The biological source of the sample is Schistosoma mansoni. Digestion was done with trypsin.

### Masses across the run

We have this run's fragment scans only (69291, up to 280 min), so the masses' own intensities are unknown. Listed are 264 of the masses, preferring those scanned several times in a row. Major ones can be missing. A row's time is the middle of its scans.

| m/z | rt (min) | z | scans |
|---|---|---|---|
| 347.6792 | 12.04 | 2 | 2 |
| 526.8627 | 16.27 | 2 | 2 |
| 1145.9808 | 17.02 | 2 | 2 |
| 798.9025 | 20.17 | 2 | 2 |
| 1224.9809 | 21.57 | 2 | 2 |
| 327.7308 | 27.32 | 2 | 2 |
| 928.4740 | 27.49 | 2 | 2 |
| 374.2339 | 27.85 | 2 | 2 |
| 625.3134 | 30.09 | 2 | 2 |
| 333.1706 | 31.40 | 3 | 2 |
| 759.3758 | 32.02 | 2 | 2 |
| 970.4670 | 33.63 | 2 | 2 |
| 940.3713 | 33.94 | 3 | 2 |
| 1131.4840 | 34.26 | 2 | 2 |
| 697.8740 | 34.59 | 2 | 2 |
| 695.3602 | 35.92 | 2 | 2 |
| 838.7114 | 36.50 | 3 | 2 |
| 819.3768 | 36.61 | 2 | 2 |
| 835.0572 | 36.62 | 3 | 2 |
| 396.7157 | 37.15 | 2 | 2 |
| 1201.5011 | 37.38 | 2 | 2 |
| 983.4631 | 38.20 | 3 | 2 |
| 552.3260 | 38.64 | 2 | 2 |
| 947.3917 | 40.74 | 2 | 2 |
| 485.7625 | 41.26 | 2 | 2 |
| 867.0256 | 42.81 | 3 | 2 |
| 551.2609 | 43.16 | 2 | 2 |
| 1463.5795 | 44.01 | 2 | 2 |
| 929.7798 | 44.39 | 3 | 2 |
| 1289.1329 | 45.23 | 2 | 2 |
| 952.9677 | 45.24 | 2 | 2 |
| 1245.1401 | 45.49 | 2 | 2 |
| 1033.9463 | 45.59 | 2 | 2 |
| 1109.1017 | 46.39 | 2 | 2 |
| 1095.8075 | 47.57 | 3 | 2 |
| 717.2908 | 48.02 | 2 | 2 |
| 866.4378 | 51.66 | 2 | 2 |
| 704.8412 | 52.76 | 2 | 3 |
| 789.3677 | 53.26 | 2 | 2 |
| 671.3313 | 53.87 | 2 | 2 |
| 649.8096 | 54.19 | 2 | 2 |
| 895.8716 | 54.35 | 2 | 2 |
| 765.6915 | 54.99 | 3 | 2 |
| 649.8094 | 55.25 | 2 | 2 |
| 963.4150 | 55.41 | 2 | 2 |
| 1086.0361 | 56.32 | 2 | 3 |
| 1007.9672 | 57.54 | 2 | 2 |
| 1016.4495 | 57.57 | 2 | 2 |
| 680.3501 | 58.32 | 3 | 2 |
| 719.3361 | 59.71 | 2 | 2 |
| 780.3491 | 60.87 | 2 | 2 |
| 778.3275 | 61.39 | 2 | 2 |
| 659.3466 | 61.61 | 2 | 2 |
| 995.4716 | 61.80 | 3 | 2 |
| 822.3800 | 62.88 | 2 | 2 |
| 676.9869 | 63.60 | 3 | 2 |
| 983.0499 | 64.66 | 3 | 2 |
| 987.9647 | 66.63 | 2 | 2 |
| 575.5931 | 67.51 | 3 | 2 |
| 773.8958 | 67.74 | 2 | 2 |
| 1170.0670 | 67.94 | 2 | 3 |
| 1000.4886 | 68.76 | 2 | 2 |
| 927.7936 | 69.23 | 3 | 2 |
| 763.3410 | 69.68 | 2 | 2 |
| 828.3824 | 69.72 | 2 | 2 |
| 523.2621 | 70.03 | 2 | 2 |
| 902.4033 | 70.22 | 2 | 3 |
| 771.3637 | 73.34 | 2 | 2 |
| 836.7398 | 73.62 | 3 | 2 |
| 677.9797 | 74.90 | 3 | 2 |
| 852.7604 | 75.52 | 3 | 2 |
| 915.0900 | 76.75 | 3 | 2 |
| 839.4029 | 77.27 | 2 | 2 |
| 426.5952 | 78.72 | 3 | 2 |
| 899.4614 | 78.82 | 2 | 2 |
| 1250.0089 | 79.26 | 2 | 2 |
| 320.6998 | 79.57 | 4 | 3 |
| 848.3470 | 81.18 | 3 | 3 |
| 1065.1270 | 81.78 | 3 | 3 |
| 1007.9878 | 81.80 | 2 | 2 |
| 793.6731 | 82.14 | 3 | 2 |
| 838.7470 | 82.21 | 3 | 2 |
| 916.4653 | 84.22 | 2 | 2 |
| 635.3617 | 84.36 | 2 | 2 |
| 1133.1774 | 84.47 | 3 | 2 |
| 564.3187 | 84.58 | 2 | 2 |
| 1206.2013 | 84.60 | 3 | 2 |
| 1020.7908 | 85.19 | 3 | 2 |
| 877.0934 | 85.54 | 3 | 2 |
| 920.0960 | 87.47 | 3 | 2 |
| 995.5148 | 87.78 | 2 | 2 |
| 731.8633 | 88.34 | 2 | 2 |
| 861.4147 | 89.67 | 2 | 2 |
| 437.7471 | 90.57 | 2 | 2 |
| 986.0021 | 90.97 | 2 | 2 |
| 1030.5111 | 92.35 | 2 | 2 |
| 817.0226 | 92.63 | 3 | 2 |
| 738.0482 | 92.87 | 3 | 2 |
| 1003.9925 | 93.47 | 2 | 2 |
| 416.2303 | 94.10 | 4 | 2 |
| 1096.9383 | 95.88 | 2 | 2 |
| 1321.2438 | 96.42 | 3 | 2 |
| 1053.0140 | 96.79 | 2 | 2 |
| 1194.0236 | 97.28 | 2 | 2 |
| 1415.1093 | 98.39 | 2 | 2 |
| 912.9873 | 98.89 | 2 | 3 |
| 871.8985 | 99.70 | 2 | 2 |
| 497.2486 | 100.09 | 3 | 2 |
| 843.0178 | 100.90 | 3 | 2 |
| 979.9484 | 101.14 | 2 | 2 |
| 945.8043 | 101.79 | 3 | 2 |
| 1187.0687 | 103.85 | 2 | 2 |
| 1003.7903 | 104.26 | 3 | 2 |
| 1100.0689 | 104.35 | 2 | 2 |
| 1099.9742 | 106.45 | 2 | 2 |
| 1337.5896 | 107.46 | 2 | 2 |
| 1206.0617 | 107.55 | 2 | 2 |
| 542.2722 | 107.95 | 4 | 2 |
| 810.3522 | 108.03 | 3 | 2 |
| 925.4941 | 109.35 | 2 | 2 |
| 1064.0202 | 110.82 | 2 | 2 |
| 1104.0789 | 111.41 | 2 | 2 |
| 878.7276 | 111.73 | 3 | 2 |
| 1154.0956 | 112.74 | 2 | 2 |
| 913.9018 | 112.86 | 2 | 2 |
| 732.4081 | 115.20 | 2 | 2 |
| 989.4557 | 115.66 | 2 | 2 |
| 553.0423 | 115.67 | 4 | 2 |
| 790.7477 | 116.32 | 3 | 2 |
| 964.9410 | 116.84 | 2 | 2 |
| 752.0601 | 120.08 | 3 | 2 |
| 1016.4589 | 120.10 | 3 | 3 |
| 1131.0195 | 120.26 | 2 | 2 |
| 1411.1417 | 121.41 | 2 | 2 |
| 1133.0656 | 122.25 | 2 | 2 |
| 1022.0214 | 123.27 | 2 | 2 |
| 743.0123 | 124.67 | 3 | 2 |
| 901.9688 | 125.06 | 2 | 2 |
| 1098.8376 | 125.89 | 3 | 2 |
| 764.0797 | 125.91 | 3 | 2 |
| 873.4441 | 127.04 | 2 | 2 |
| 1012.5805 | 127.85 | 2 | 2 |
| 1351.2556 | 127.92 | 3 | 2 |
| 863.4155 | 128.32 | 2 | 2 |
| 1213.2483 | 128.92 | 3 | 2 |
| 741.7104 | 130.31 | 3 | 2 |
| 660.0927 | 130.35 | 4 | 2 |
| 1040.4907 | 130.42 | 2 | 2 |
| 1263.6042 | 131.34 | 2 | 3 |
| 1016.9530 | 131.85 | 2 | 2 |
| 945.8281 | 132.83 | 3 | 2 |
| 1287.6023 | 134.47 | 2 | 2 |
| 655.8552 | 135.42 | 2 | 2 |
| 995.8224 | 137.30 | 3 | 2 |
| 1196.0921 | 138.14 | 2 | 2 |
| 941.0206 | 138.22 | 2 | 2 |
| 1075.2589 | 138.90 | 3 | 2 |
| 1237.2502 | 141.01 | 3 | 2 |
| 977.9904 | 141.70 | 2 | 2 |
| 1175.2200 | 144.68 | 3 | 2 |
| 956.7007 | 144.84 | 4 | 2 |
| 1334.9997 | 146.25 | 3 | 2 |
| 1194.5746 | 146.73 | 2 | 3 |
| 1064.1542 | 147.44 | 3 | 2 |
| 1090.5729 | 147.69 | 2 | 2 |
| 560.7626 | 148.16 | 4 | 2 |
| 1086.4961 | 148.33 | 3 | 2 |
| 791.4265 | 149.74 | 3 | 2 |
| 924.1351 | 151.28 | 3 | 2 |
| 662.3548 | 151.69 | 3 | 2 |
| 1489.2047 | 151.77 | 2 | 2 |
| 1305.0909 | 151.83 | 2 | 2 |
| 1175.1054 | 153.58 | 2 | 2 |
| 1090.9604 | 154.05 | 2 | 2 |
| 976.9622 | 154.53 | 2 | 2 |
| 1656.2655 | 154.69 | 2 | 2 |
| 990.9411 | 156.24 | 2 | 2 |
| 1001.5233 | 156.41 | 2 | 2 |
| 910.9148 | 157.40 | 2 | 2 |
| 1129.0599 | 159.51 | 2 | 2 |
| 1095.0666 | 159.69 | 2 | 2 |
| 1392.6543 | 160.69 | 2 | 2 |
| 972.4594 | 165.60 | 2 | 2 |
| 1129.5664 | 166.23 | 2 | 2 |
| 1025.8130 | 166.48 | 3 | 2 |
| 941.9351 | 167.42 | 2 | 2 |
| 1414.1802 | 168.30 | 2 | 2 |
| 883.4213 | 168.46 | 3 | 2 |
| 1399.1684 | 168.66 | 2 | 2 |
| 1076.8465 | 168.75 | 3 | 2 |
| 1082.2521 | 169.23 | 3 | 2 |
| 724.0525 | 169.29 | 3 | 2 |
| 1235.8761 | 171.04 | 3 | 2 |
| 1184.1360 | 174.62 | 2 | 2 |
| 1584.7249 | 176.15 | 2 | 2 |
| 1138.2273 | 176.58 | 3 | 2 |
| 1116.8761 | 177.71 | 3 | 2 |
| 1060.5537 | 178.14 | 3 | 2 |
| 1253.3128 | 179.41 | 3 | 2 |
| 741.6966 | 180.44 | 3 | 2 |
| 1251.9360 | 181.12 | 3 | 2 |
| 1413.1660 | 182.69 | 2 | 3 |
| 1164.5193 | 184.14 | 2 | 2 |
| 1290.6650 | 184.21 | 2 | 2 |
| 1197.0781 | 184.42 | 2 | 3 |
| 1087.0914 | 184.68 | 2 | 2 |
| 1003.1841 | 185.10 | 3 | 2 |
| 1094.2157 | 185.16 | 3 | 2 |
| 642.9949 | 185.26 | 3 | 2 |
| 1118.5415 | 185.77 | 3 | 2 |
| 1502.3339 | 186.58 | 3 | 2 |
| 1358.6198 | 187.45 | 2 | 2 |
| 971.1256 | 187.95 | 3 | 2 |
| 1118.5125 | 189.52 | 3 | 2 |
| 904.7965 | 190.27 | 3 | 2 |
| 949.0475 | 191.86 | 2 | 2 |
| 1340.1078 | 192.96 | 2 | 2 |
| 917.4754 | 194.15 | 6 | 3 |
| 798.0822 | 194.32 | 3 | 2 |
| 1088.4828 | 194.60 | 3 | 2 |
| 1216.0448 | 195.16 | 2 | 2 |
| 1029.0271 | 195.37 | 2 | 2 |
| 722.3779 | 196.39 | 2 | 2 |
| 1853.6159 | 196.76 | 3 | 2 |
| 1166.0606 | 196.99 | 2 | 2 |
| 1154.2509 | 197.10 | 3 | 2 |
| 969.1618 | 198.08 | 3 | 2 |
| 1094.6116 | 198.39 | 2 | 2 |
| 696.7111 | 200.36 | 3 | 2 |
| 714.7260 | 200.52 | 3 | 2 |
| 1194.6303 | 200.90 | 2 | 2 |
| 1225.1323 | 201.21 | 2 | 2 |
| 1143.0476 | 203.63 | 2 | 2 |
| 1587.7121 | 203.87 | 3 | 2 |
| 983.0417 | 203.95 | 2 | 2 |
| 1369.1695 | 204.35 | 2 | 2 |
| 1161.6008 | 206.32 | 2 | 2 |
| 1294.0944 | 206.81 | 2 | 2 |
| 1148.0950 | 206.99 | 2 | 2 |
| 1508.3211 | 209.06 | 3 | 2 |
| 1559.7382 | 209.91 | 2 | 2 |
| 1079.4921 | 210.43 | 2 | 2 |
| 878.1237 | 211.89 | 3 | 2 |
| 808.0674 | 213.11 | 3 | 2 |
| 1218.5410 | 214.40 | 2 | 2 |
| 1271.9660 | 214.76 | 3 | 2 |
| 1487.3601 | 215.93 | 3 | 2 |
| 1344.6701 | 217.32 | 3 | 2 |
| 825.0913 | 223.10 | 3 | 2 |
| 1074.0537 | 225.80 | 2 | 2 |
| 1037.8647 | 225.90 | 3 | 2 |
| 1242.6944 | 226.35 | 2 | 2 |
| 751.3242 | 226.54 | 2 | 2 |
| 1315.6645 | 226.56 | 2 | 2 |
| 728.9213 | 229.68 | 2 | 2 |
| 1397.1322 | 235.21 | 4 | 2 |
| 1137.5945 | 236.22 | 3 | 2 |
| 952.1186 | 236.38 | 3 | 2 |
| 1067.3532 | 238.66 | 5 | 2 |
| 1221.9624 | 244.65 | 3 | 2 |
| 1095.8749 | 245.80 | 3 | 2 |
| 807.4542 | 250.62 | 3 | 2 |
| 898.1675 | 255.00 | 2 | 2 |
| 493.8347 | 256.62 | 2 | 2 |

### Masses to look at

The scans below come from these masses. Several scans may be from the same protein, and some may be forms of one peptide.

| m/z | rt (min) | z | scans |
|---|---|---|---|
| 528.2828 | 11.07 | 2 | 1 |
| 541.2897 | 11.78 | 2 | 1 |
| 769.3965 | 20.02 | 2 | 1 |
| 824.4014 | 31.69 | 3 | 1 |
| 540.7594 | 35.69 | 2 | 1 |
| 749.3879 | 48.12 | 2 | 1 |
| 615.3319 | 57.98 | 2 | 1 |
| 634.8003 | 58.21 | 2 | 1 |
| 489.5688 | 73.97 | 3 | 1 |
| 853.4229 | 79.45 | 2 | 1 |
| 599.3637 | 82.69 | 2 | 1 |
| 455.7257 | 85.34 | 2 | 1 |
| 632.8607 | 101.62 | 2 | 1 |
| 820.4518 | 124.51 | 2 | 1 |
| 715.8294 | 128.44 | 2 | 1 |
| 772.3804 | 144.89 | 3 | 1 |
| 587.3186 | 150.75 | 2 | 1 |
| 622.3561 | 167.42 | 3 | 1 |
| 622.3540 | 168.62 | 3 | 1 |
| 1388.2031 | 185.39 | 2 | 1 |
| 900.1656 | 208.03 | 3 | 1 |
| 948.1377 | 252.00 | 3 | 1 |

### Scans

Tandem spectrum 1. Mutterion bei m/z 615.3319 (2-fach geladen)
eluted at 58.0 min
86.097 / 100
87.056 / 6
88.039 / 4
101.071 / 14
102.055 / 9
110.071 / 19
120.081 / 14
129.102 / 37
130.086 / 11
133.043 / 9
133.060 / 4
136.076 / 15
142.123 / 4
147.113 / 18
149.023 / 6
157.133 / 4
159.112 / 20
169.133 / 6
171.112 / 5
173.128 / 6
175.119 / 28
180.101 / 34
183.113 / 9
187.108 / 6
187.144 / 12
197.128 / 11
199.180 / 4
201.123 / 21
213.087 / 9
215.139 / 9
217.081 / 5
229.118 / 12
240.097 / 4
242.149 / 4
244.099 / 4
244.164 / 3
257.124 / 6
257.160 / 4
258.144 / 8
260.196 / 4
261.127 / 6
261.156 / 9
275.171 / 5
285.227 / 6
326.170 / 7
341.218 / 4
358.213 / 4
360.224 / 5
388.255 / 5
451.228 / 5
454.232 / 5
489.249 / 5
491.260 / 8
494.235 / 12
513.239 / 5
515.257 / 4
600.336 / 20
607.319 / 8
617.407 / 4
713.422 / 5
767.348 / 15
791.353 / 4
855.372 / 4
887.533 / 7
Fragment ions: y1 +K = 147.11; y2 +Q = 275.17; y3 +I = 388.26; y5 +PD = 600.34; y6 +L = 713.42; b2 +LM(ox) = 261.13; y1-H2O = 129.10; y1-NH3 = 130.09; y2-H2O = 257.16; y2-NH3 = 258.14; b2-CH4SO = 197.13; internal LPD = 326.17; internal QLPD = 454.23; imm(L/I) = 86.10; imm(D) = 88.04; imm(Q) = 101.07
Hits:
1) LM(ox)QQLPDIQK	secure

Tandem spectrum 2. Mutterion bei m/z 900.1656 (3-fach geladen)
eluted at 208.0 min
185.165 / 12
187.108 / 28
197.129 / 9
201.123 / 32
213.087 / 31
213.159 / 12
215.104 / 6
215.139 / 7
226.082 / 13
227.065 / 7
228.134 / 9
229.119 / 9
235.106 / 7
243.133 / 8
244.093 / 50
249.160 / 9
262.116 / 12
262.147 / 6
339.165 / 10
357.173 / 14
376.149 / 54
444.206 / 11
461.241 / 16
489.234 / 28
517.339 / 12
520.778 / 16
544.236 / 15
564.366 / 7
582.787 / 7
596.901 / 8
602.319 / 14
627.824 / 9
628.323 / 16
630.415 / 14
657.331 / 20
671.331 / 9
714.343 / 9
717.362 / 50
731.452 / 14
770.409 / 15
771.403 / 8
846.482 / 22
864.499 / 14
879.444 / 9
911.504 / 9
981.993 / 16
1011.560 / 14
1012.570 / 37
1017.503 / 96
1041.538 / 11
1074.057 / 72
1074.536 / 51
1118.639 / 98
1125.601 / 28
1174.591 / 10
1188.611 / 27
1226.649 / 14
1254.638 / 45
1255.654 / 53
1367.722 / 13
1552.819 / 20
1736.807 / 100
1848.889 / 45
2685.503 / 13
Fragment ions: y5 = 517.34; y6 +L = 630.42; y10 = 1118.64; b2 +DV = 215.10; b8 = 864.50; b9 +F = 1011.56; b10 +N = 1125.60; b11 +E = 1254.64; b11^2 = 627.82; b12 +L = 1367.72; y2-NH3 = 201.12; b8-H2O = 846.48; a2 = 187.11; a11 = 1226.65; internal NEL-H2O = 339.17; internal NEL = 357.17; internal PDY = 376.15; internal PDYI = 489.23; internal PDYIL = 602.32
Hits:
1) DVPRPVLSFNELNVPDYILSVIAK	probable

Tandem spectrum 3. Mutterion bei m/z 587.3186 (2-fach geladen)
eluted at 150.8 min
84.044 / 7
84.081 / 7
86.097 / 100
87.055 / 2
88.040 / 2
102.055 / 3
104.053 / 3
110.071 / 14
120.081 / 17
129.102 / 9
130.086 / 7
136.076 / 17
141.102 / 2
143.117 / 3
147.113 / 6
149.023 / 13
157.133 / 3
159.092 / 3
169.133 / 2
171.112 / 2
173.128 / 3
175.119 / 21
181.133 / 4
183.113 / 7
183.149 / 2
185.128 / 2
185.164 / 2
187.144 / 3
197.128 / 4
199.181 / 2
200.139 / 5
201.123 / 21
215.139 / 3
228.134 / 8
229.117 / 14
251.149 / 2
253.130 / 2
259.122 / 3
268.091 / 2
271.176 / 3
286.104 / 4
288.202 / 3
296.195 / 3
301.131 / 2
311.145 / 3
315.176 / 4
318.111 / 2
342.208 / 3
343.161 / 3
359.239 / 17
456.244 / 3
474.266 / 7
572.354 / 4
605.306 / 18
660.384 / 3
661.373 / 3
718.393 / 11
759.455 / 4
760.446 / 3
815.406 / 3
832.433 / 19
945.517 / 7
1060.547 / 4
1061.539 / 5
Fragment ions: y1 +R = 175.12; y2 +L = 288.20; y3 +A = 359.24; y4 +D = 474.27; y5 +M = 605.31; y6 +I = 718.39; y7 +N = 832.43; y8 +I = 945.52; y9 +D = 1060.55; b2 +ID = 229.12; b4 +IN = 456.24; y2-NH3 = 271.18; a2 = 201.12; internal AL-CO = 157.13; internal AL = 185.13; internal IN-CO = 200.14; internal IN = 228.13; internal MDA = 318.11; internal DIN = 343.16; imm(L/I) = 86.10; imm(N) = 87.06; imm(D) = 88.04; imm(M) = 104.05
Hits:
1) IDINIMDALR	secure

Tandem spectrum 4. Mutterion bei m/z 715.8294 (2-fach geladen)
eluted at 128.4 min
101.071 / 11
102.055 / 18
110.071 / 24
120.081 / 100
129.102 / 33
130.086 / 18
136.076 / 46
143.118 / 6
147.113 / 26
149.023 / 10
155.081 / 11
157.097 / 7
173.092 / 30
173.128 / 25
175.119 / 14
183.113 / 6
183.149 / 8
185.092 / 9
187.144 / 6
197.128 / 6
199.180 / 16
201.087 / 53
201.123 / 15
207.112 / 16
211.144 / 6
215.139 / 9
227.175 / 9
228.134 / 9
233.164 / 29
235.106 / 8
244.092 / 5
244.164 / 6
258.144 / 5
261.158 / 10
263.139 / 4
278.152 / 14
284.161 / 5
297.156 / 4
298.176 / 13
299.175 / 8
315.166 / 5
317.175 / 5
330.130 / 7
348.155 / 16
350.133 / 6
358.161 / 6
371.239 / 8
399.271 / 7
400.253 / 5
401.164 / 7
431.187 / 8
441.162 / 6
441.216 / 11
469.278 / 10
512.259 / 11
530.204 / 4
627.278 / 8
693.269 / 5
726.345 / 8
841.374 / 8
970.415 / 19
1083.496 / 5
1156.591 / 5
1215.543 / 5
Fragment ions: y1 +K = 147.11; y2 +M = 278.15; y3 +Y = 441.22; y4 +A = 512.26; y5 +D = 627.28; y6 +V = 726.35; y7 +D = 841.37; y8 +E = 970.42; y9 +I = 1083.50; b2 +AE = 201.09; b3 +F = 348.16; y1-H2O = 129.10; y1-NH3 = 130.09; a2 = 173.09; internal AY-CO = 207.11; internal FI-CO = 233.16; internal AY = 235.11; internal FI = 261.16; internal DVD = 330.13; internal DAY = 350.13; internal IED = 358.16; internal DVDA = 401.16; imm(E) = 102.06; imm(F) = 120.08; imm(Y) = 136.08
Hits:
1) AEFIEDVDAYMK	secure

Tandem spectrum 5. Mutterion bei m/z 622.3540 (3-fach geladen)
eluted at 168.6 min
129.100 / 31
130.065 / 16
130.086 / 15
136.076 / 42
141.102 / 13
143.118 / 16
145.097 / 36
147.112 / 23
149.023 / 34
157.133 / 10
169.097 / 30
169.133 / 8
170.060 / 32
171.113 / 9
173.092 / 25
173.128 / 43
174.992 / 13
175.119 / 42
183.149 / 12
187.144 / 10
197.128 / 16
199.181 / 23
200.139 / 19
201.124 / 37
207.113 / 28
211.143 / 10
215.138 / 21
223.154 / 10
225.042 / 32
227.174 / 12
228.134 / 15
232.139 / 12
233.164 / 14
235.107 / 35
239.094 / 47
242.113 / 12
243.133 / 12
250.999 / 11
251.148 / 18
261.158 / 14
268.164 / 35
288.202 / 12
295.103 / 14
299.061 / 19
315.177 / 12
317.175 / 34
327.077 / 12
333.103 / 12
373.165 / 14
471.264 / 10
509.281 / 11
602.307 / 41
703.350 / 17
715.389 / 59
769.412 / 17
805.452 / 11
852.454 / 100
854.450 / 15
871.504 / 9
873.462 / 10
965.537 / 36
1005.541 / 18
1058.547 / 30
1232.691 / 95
Fragment ions: y1 +R = 175.12; y4 +AQP = 471.26; y5 +M = 602.31; y6 +I = 715.39; y7 +H = 852.45; y8 +I = 965.54; y11 +PAV = 1232.69; b2 +TA = 173.09; b3-H2O = 242.11; a2 = 145.10; internal PAV = 268.16
Hits:
1) TASFLLPAVIHIMAQPR	secure

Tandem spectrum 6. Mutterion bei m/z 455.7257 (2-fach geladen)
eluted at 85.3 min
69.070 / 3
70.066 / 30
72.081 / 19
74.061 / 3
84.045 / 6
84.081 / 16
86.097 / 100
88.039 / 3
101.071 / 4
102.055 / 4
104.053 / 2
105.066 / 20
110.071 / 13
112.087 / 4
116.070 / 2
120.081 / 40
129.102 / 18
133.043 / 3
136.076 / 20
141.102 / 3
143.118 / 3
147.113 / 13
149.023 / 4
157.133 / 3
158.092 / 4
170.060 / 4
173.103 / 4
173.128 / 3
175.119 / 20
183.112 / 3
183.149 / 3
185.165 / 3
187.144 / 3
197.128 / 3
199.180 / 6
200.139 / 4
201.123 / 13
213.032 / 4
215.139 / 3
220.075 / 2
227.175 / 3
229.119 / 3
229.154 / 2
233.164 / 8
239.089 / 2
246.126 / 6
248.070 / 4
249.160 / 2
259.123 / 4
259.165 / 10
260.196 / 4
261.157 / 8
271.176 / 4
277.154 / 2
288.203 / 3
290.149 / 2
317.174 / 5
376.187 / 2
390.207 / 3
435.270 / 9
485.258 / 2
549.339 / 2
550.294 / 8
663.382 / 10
Fragment ions: y1 +R = 175.12; y2 +L = 288.20; y3 +F = 435.27; y4 +D = 550.29; y5 +L = 663.38; b2 +SC(cam) = 248.07; y1-NH3 = 158.09; y2-NH3 = 271.18; a2 = 220.08; internal LDF = 376.19; imm(L/I) = 86.10; imm(D) = 88.04; imm(R-NH3) = 112.09; imm(F) = 120.08; imm(C(cam)) = 133.04
Hits:
1) SC(cam)LDFLR	secure

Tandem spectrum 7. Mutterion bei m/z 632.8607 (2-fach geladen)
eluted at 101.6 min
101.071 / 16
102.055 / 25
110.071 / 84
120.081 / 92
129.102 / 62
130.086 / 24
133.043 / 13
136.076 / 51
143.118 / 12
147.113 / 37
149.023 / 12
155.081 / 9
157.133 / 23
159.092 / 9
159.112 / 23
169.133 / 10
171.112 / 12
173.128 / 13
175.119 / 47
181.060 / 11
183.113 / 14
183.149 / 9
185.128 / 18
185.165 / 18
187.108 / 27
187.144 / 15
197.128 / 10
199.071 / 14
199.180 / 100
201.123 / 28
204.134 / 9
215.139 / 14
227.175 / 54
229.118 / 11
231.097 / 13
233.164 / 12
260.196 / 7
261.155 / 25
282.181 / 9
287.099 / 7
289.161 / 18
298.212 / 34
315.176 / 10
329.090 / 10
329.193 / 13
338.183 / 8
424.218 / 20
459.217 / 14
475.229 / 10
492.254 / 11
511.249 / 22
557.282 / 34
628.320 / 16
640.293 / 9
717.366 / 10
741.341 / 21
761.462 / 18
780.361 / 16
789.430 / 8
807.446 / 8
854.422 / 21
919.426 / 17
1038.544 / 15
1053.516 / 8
Fragment ions: y1 +K = 147.11; y2 +G = 204.13; y3 +G = 261.16; y4 +Y = 424.22; y5 +S = 511.25; y6 +E = 640.29; y7 +T = 741.34; y8 +L = 854.42; y10 +AI = 1038.54; b2 +II = 227.18; b3 +A = 298.21; y1-H2O = 129.10; y1-NH3 = 130.09; y2-NH3 = 187.11; a2 = 199.18; imm(E) = 102.06; imm(Y) = 136.08
Hits:
1) IIAILTESYGGK	secure

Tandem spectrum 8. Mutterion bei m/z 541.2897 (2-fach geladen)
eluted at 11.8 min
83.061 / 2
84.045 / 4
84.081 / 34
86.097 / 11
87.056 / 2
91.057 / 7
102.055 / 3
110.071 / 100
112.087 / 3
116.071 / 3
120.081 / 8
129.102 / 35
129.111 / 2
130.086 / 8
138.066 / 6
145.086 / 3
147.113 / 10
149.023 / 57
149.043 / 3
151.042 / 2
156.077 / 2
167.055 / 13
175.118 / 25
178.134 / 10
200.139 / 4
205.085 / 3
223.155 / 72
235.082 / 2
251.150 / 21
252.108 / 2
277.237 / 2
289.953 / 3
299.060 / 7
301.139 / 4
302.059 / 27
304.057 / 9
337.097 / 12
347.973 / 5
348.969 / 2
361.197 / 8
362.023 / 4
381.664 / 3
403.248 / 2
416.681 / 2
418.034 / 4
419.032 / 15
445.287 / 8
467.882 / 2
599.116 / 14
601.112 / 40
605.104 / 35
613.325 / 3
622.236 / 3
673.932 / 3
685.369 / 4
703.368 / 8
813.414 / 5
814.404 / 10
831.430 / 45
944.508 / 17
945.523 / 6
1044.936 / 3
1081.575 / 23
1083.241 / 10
Fragment ions: y1 +R = 175.12; y4 +AAK = 445.29; y6 +EE = 703.37; y7 +Q = 831.43; y8 +I = 944.51; b2 +HI = 251.15; y7-H2O = 813.41; y7-NH3 = 814.40; b3-H2O = 361.20; a2 = 223.16; p = 1081.58; internal AK = 200.14; imm(E-H2O) = 84.05; imm(K-NH3) = 84.08; imm(L/I) = 86.10; imm(E) = 102.06; imm(H) = 110.07; imm(R-NH3) = 112.09
Hits:
1) HIQEEAAKR	secure

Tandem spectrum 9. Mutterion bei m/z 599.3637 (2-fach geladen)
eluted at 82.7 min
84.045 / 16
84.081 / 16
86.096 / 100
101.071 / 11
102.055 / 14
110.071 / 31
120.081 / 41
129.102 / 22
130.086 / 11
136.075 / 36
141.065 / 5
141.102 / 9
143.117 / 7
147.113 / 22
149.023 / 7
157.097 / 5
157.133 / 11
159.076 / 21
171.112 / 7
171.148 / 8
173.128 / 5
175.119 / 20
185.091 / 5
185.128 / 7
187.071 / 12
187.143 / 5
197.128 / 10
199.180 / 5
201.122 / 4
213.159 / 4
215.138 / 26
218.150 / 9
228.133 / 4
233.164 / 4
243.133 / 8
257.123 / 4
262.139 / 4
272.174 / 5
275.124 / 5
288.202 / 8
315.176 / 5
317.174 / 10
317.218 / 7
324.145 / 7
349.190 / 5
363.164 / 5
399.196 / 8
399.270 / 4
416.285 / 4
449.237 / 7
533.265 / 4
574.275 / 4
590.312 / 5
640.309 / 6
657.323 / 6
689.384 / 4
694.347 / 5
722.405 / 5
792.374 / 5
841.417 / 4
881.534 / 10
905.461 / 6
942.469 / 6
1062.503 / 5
Fragment ions: y1 +K = 147.11; y2 +A = 218.15; y3 +V = 317.22; y4 +V = 416.29; b2 +EL = 243.13; y1-H2O = 129.10; y1-NH3 = 130.09; y2-NH3 = 201.12; a1 = 102.06; a2 = 215.14; imm(E-H2O) = 84.05; imm(K-NH3) = 84.08; imm(L/I) = 86.10; imm(Q) = 101.07
Hits:
1) ELAQQVLVVAK	secure

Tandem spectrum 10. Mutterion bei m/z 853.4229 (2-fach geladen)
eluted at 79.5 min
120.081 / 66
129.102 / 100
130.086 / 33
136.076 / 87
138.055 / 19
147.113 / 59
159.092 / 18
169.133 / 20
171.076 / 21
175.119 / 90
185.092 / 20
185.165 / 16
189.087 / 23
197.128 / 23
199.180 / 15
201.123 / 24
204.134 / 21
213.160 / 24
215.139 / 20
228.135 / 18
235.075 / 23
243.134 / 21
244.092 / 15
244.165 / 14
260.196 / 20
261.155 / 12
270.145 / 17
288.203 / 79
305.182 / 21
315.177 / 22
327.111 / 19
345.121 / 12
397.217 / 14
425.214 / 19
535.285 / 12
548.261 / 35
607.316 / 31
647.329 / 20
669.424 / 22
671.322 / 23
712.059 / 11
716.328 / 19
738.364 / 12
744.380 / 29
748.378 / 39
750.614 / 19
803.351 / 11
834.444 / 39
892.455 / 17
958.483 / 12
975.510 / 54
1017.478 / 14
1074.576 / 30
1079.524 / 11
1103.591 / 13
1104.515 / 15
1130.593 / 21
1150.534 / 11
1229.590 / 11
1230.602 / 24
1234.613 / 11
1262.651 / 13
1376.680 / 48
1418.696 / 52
Fragment ions: y1 +K = 147.11; y2 +G = 204.13; y3 +T = 305.18; y5 +NE = 548.26; y6 +V = 647.33; y7 +T = 748.38; y9 +NL = 975.51; y10 +V = 1074.58; y11 +C(cam) = 1234.61; y13 +PS = 1418.70; b2 +TS = 189.09; y1-H2O = 129.10; y1-NH3 = 130.09; b2-H2O = 171.08; b3-H2O = 270.15; internal PSC(cam)-H2O = 327.11; internal PSC(cam) = 345.12; internal PSC(cam)VNL = 671.32
Hits:
1) TSVPSC(cam)VNLTVNETGK	secure

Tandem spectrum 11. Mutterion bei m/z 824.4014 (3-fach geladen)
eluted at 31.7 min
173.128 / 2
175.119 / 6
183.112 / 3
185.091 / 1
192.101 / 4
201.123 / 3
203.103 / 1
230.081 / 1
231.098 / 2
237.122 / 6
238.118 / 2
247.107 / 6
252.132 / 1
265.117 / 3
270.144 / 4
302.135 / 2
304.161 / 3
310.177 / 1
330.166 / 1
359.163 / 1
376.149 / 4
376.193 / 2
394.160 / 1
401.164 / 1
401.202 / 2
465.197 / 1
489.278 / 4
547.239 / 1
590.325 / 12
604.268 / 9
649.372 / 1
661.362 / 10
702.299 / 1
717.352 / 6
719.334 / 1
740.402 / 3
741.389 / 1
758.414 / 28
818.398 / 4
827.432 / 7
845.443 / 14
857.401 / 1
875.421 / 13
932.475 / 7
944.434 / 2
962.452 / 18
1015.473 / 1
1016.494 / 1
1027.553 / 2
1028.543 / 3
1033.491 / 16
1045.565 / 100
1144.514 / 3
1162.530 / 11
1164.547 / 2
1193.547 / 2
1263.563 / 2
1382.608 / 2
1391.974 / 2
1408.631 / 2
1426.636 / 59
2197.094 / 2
Fragment ions: nothing assigned
Hits: unidentified

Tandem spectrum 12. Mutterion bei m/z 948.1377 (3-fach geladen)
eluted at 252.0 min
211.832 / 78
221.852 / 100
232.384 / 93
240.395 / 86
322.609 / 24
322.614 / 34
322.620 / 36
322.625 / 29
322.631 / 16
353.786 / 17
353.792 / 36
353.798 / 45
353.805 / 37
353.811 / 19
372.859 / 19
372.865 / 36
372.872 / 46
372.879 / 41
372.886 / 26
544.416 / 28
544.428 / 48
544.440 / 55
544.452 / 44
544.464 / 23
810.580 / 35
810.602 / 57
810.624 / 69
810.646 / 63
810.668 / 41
Fragment ions: nothing assigned
Hits: unknown

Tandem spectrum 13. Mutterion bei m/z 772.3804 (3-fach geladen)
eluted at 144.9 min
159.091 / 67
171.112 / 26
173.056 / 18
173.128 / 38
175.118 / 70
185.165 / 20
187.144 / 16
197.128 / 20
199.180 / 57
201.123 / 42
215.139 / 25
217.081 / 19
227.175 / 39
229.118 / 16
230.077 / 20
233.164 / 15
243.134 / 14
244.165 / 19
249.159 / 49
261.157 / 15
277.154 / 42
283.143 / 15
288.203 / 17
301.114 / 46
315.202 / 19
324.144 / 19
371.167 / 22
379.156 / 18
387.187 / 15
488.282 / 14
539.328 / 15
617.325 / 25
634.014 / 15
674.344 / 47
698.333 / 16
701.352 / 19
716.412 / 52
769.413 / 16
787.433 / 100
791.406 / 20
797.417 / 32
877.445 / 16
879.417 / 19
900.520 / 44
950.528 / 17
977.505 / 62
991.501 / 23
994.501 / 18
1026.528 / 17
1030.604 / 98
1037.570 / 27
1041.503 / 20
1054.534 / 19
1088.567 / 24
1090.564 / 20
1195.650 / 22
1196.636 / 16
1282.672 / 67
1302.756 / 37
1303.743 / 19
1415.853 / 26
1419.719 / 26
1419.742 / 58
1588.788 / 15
Fragment ions: nothing assigned
Hits: no reliable match

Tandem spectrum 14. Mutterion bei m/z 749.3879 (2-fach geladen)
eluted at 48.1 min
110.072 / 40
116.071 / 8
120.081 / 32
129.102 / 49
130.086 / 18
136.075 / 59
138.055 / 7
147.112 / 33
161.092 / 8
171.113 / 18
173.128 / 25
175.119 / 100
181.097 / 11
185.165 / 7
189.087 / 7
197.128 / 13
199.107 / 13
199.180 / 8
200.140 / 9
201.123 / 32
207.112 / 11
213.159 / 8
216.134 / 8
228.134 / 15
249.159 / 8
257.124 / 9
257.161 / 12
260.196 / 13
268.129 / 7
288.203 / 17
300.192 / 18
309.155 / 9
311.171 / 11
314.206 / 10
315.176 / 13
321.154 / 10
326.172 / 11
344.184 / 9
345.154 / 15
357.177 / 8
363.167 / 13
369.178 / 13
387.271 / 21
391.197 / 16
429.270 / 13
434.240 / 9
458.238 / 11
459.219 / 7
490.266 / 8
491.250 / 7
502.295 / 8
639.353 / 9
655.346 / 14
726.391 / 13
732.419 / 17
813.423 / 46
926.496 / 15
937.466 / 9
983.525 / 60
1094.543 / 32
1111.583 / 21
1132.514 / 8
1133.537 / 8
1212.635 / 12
Fragment ions: y1 +R = 175.12; y3 +LV = 387.27; y4 +D = 502.30; y5 +H = 639.35; y6 +S = 726.39; y7 +S = 813.42; y8 +L = 926.50; y9 +G = 983.53; y10 +Q = 1111.58; y11 +T = 1212.64; y12^2 +P = 655.35; b2 +TS = 189.09; y2-NH3 = 257.16; y10-NH3 = 1094.54; b3-H2O = 268.13; b4-H2O = 369.18; a2 = 161.09; imm(H) = 110.07
Hits:
1) TSPTQGLSSHDLVR	secure

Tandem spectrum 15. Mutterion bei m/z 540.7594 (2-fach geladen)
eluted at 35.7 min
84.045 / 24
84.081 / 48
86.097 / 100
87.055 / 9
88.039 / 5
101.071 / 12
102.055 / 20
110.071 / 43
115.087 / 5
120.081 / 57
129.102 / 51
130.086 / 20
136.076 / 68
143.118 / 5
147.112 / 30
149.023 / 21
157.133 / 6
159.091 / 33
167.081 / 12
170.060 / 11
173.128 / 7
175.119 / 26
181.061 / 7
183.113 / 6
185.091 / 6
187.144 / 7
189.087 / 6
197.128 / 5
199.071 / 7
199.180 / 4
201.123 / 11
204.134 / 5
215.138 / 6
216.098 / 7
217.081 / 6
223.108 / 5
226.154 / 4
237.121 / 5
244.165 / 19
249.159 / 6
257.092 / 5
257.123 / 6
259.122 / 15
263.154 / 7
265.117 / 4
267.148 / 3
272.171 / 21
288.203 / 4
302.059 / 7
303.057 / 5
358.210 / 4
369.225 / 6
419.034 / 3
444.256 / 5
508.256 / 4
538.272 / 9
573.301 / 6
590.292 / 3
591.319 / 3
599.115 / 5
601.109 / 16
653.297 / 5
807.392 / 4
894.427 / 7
Fragment ions: y1 +K = 147.11; y2 +P = 244.17; y3 +N = 358.21; y5 +SQ = 573.30; y7 +SF = 807.39; y8 +S = 894.43; y1-H2O = 129.10; y1-NH3 = 130.09; y2-H2O = 226.15; imm(Q-NH3) = 84.05; imm(K-NH3) = 84.08; imm(N) = 87.06; imm(Q) = 101.07; imm(F) = 120.08; imm(W) = 159.09
Hits:
1) WSSFSQNPK	secure

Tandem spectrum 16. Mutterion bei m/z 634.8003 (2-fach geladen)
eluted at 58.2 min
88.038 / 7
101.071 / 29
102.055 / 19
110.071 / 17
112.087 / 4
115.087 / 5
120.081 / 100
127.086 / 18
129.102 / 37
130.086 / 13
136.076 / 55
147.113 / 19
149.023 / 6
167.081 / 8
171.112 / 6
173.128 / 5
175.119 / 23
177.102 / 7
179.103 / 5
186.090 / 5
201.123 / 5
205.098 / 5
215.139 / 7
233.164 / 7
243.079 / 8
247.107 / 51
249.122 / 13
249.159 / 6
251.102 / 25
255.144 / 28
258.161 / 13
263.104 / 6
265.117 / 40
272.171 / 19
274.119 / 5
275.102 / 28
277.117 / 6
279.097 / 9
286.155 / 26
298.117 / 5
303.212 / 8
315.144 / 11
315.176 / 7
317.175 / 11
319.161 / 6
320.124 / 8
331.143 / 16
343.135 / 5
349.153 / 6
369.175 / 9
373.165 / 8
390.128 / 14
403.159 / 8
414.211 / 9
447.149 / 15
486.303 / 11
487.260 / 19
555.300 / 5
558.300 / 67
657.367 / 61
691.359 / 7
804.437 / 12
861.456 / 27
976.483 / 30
Fragment ions: y1 +R = 175.12; y2 +P = 272.17; y4 +SQ = 487.26; y5 +A = 558.30; y6 +V = 657.37; y7 +F = 804.44; y8 +G = 861.46; y9 +D = 976.48; y2-NH3 = 255.14; b2-H2O = 275.10; b3-H2O = 390.13; b4-H2O = 447.15; a1 = 102.06; a2 = 265.12; internal VA = 171.11; internal GF-CO = 177.10; internal GF = 205.10; internal YD-CO = 251.10; internal YD = 279.10; internal DGF = 320.12; imm(D) = 88.04; imm(Q) = 101.07; imm(R-NH3) = 112.09; imm(F) = 120.08; imm(Y) = 136.08
Hits:
1) EYDGFVASQPR	secure

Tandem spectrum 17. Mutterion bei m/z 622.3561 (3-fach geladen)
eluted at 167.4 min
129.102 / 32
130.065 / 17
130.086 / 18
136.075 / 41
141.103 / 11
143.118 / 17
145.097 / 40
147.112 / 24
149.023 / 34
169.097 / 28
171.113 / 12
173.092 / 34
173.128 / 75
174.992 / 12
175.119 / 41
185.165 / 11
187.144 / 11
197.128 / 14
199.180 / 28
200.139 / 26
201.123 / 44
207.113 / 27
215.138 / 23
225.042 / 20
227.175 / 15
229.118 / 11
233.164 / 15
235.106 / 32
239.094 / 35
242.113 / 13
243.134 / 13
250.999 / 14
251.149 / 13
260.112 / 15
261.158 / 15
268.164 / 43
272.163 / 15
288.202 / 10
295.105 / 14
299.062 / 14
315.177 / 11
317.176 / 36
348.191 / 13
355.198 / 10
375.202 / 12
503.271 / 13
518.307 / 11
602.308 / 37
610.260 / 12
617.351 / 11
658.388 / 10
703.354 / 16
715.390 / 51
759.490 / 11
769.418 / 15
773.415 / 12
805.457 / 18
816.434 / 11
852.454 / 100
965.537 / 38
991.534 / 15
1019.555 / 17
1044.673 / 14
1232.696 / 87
Same precursor as scan 5. The peaks in common include that scan's b2, y1, y5, y6, y7, y8 and y11.
Fragment ions: y1 +R = 175.12; y5 = 602.31; y6 +I = 715.39; y7 +H = 852.45; y8 +I = 965.54; y11 +PAV = 1232.70; b2 +TA = 173.09; b3-H2O = 242.11; a2 = 145.10; internal PAV = 268.16; internal SFL = 348.19; internal PAVIH = 518.31
Hits:
1) TASFLLPAVIHIMAQPR	probable

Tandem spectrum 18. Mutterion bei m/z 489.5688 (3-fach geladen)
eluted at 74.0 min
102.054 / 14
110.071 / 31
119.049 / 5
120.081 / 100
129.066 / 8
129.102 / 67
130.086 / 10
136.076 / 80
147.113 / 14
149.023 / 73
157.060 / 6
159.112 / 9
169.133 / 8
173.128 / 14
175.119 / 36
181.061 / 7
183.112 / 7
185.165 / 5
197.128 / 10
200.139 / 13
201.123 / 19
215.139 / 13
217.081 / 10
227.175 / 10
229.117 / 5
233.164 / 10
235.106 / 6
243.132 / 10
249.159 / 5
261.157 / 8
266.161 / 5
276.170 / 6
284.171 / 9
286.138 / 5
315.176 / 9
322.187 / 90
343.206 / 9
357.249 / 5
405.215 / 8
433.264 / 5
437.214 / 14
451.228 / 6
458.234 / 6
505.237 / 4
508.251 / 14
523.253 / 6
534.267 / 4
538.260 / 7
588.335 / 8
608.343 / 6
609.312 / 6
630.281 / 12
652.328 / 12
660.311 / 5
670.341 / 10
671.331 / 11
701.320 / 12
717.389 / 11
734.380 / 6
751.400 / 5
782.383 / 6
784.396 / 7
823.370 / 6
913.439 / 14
Fragment ions: y1 +K = 147.11; y2 +H = 284.17; y5 +NFD = 660.31; y6 +Y = 823.37; y1-H2O = 129.10; y1-NH3 = 130.09; y2-H2O = 266.16; imm(E) = 102.05; imm(H) = 110.07; imm(F) = 120.08; imm(Y) = 136.08
Hits:
1) NSSLEIYNFDHK	probable

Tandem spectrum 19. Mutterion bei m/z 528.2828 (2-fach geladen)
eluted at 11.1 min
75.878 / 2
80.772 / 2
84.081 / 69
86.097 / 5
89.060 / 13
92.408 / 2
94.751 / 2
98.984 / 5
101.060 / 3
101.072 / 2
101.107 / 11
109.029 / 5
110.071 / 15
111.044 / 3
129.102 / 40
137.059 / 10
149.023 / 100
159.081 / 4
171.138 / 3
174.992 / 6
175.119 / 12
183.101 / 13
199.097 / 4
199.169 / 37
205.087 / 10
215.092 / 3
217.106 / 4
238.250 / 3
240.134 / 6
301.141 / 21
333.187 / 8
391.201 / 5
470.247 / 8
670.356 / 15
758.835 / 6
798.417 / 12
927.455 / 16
Fragment ions: y1 +R = 175.12; y3 +SA = 333.19; y4 +H = 470.25; y6 +SI = 670.36; y7 +Q = 798.42; y8 +E = 927.46; y7-NH3^2 = 391.20; b2-H2O = 240.13; a1 = 101.11; imm(K-NH3) = 84.08; imm(L/I) = 86.10; imm(Q) = 101.07; imm(H) = 110.07
Hits:
1) KEQSIHSAR	secure

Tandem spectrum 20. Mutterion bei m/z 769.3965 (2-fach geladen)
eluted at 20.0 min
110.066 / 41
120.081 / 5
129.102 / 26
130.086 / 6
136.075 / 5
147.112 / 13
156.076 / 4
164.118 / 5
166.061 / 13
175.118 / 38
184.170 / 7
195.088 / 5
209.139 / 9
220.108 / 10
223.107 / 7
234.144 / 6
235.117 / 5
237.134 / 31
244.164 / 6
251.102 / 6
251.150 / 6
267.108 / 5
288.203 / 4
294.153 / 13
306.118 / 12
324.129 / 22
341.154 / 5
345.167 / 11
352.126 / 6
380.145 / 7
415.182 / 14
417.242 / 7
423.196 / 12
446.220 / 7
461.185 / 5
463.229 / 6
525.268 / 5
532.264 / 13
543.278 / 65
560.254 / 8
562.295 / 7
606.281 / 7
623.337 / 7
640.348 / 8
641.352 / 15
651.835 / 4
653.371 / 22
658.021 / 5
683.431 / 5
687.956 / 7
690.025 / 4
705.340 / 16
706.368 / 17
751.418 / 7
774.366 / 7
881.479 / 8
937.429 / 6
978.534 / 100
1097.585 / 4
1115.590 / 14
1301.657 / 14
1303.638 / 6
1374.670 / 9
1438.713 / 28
Fragment ions: y1 +R = 175.12; y3 +IE = 417.24; y5 +HV = 653.37; y7 +VE = 881.48; y8 +P = 978.53; y9 +H = 1115.59; y11 +GE = 1301.66; y12 +H = 1438.71; b2 +VH = 237.13; b3 +G = 294.15; b4 +E = 423.20; b5 +H = 560.25; y9-H2O = 1097.59; a2 = 209.14; a5 = 532.26; internal HGE-H2O = 306.12; internal HGE = 324.13; internal HGEH = 461.19; internal EHPV = 463.23; internal PVEHV = 562.30
Hits:
1) VHGEHPVEHVIER	secure

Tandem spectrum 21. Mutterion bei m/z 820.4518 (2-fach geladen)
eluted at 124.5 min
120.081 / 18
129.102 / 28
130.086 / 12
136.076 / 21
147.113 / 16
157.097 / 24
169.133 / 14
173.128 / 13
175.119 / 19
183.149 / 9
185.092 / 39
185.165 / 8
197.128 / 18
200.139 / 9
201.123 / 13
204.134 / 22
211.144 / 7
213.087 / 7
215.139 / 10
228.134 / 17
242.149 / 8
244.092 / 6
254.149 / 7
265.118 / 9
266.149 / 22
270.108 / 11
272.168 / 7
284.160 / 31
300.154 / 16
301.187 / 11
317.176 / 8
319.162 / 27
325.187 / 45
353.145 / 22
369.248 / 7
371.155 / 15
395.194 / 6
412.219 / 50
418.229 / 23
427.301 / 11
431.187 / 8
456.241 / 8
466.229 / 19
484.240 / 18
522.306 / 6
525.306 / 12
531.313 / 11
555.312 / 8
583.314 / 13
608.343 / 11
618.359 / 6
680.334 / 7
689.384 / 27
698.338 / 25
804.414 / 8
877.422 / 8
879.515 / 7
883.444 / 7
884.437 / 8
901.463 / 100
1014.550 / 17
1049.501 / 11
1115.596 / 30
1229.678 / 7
Fragment ions: y1 +K = 147.11; y2 +G = 204.13; y3 +D = 319.16; y4 +V = 418.23; y5 +I = 531.31; y7 +GT = 689.38; y8 +D = 804.41; y9 +P = 901.46; y10 +L = 1014.55; y11 +T = 1115.60; b2 +SP = 185.09; b3 +V = 284.16; b4 +Q = 412.22; b5 +I = 525.31; y1-H2O = 129.10; y1-NH3 = 130.09; y9-H2O = 883.44; y9-NH3 = 884.44; b3-H2O = 266.15; b4-NH3 = 395.19; b6-H2O = 608.34; a2 = 157.10; internal PV-CO = 169.13; internal LP-CO = 183.15; internal PV = 197.13; internal VQ-CO = 200.14; internal LP = 211.14; internal PD = 213.09; internal IT = 215.14; internal VQ = 228.13; internal QI = 242.15; internal PDG = 270.11; internal PVQ = 325.19; internal PDGT = 371.16; internal PDGTI = 484.24
Hits:
1) SPVQITLPDGTIVDGK	secure

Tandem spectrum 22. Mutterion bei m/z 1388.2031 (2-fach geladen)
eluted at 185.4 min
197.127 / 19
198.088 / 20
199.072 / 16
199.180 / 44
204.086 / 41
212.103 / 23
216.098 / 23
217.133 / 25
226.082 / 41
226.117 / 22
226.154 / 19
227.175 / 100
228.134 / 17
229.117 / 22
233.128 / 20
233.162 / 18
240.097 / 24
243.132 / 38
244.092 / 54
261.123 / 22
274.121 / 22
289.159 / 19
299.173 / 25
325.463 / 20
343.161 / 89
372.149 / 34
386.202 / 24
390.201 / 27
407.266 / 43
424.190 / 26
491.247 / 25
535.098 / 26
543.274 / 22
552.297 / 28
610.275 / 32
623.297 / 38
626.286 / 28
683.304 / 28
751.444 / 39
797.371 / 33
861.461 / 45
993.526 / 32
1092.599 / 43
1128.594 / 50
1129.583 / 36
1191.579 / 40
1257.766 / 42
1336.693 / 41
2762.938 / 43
Fragment ions: y3 +FLK = 407.27; y8 = 993.53; y9 +V = 1092.60; b2 +IL = 227.18; y7-NH3 = 861.46; b5-NH3 = 552.30; a2 = 199.18; internal VEN = 343.16; internal NEQ = 372.15; internal LEF = 390.20; internal TLEF = 491.25
Hits:
1) ILVENEQSAQQSLQDVDQTLEFLK	uncertain

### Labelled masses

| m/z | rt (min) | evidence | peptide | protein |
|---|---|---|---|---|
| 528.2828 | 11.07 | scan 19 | KEQSIHSAR | Large ribosomal subunit protein uL29 (G4V5M1) |
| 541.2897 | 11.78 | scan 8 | HIQEEAAKR | threonine--tRNA ligase (A0A5K4F761) |
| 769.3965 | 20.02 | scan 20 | VHGEHPVEHVIER | threonine--tRNA ligase (A0A5K4F761) |
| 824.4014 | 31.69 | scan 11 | unassigned | - |
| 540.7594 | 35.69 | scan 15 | WSSFSQNPK | RNA helicase (A0A3Q0KCI5) |
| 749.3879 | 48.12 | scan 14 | TSPTQGLSSHDLVR | Calcium-transporting ATPase (A0A5K4FAG2) |
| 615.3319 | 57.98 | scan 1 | LM(ox)QQLPDIQK | Prefoldin subunit 3 (G4VDV2) |
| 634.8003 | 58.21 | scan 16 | EYDGFVASQPR | threonine--tRNA ligase (A0A5K4F761) |
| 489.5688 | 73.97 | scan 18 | NSSLEIYNFDHK | threonine--tRNA ligase (A0A5K4F761) |
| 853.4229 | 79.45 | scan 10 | TSVPSC(cam)VNLTVNETGK | RNA helicase (A0A3Q0KCI5) |
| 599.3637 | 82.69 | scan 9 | ELAQQVLVVAK | RNA helicase (A0A3Q0KCI5) |
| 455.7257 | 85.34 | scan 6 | SC(cam)LDFLR | threonine--tRNA ligase (A0A5K4F761) |
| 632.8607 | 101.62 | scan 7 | IIAILTESYGGK | threonine--tRNA ligase (A0A5K4F761) |
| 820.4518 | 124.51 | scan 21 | SPVQITLPDGTIVDGK | threonine--tRNA ligase (A0A5K4F761) |
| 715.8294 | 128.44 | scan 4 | AEFIEDVDAYMK | Prefoldin subunit 3 (G4VDV2) |
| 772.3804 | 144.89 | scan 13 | unassigned | - |
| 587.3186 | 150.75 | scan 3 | IDINIMDALR | threonine--tRNA ligase (A0A5K4F761) |
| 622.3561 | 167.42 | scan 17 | TASFLLPAVIHIMAQPR | RNA helicase (A0A3Q0KCI5) |
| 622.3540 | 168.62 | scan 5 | TASFLLPAVIHIMAQPR | RNA helicase (A0A3Q0KCI5) |
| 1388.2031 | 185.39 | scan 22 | ILVENEQSAQQSLQDVDQTLEFLK (uncertain) | Prefoldin subunit 3 (G4VDV2), if the peptide is right |
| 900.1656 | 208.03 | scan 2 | DVPRPVLSFNELNVPDYILSVIAK | RNA helicase (A0A3Q0KCI5) |
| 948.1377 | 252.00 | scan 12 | unassigned | - |

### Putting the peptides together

- Scans 1 and 4: 2 peptides of Prefoldin subunit 3 (G4VDV2). These scans cover residues 21-32 and 67-76 of its 187 residues. Scan 22 may belong here too.
- Scans 2, 5, 9, 10, 15 and 17: 5 peptides of RNA helicase (A0A3Q0KCI5). These scans cover residues 18-26, 83-106, 140-156, 173-183 and 589-604 of its 766 residues.
- Scans 3, 6, 7, 8, 16, 18, 20 and 21: 8 peptides of threonine--tRNA ligase (A0A5K4F761). These scans cover residues 38-64, 104-115, 284-292, 449-455, 515-524, 602-613 and 697-709 of its 725 residues.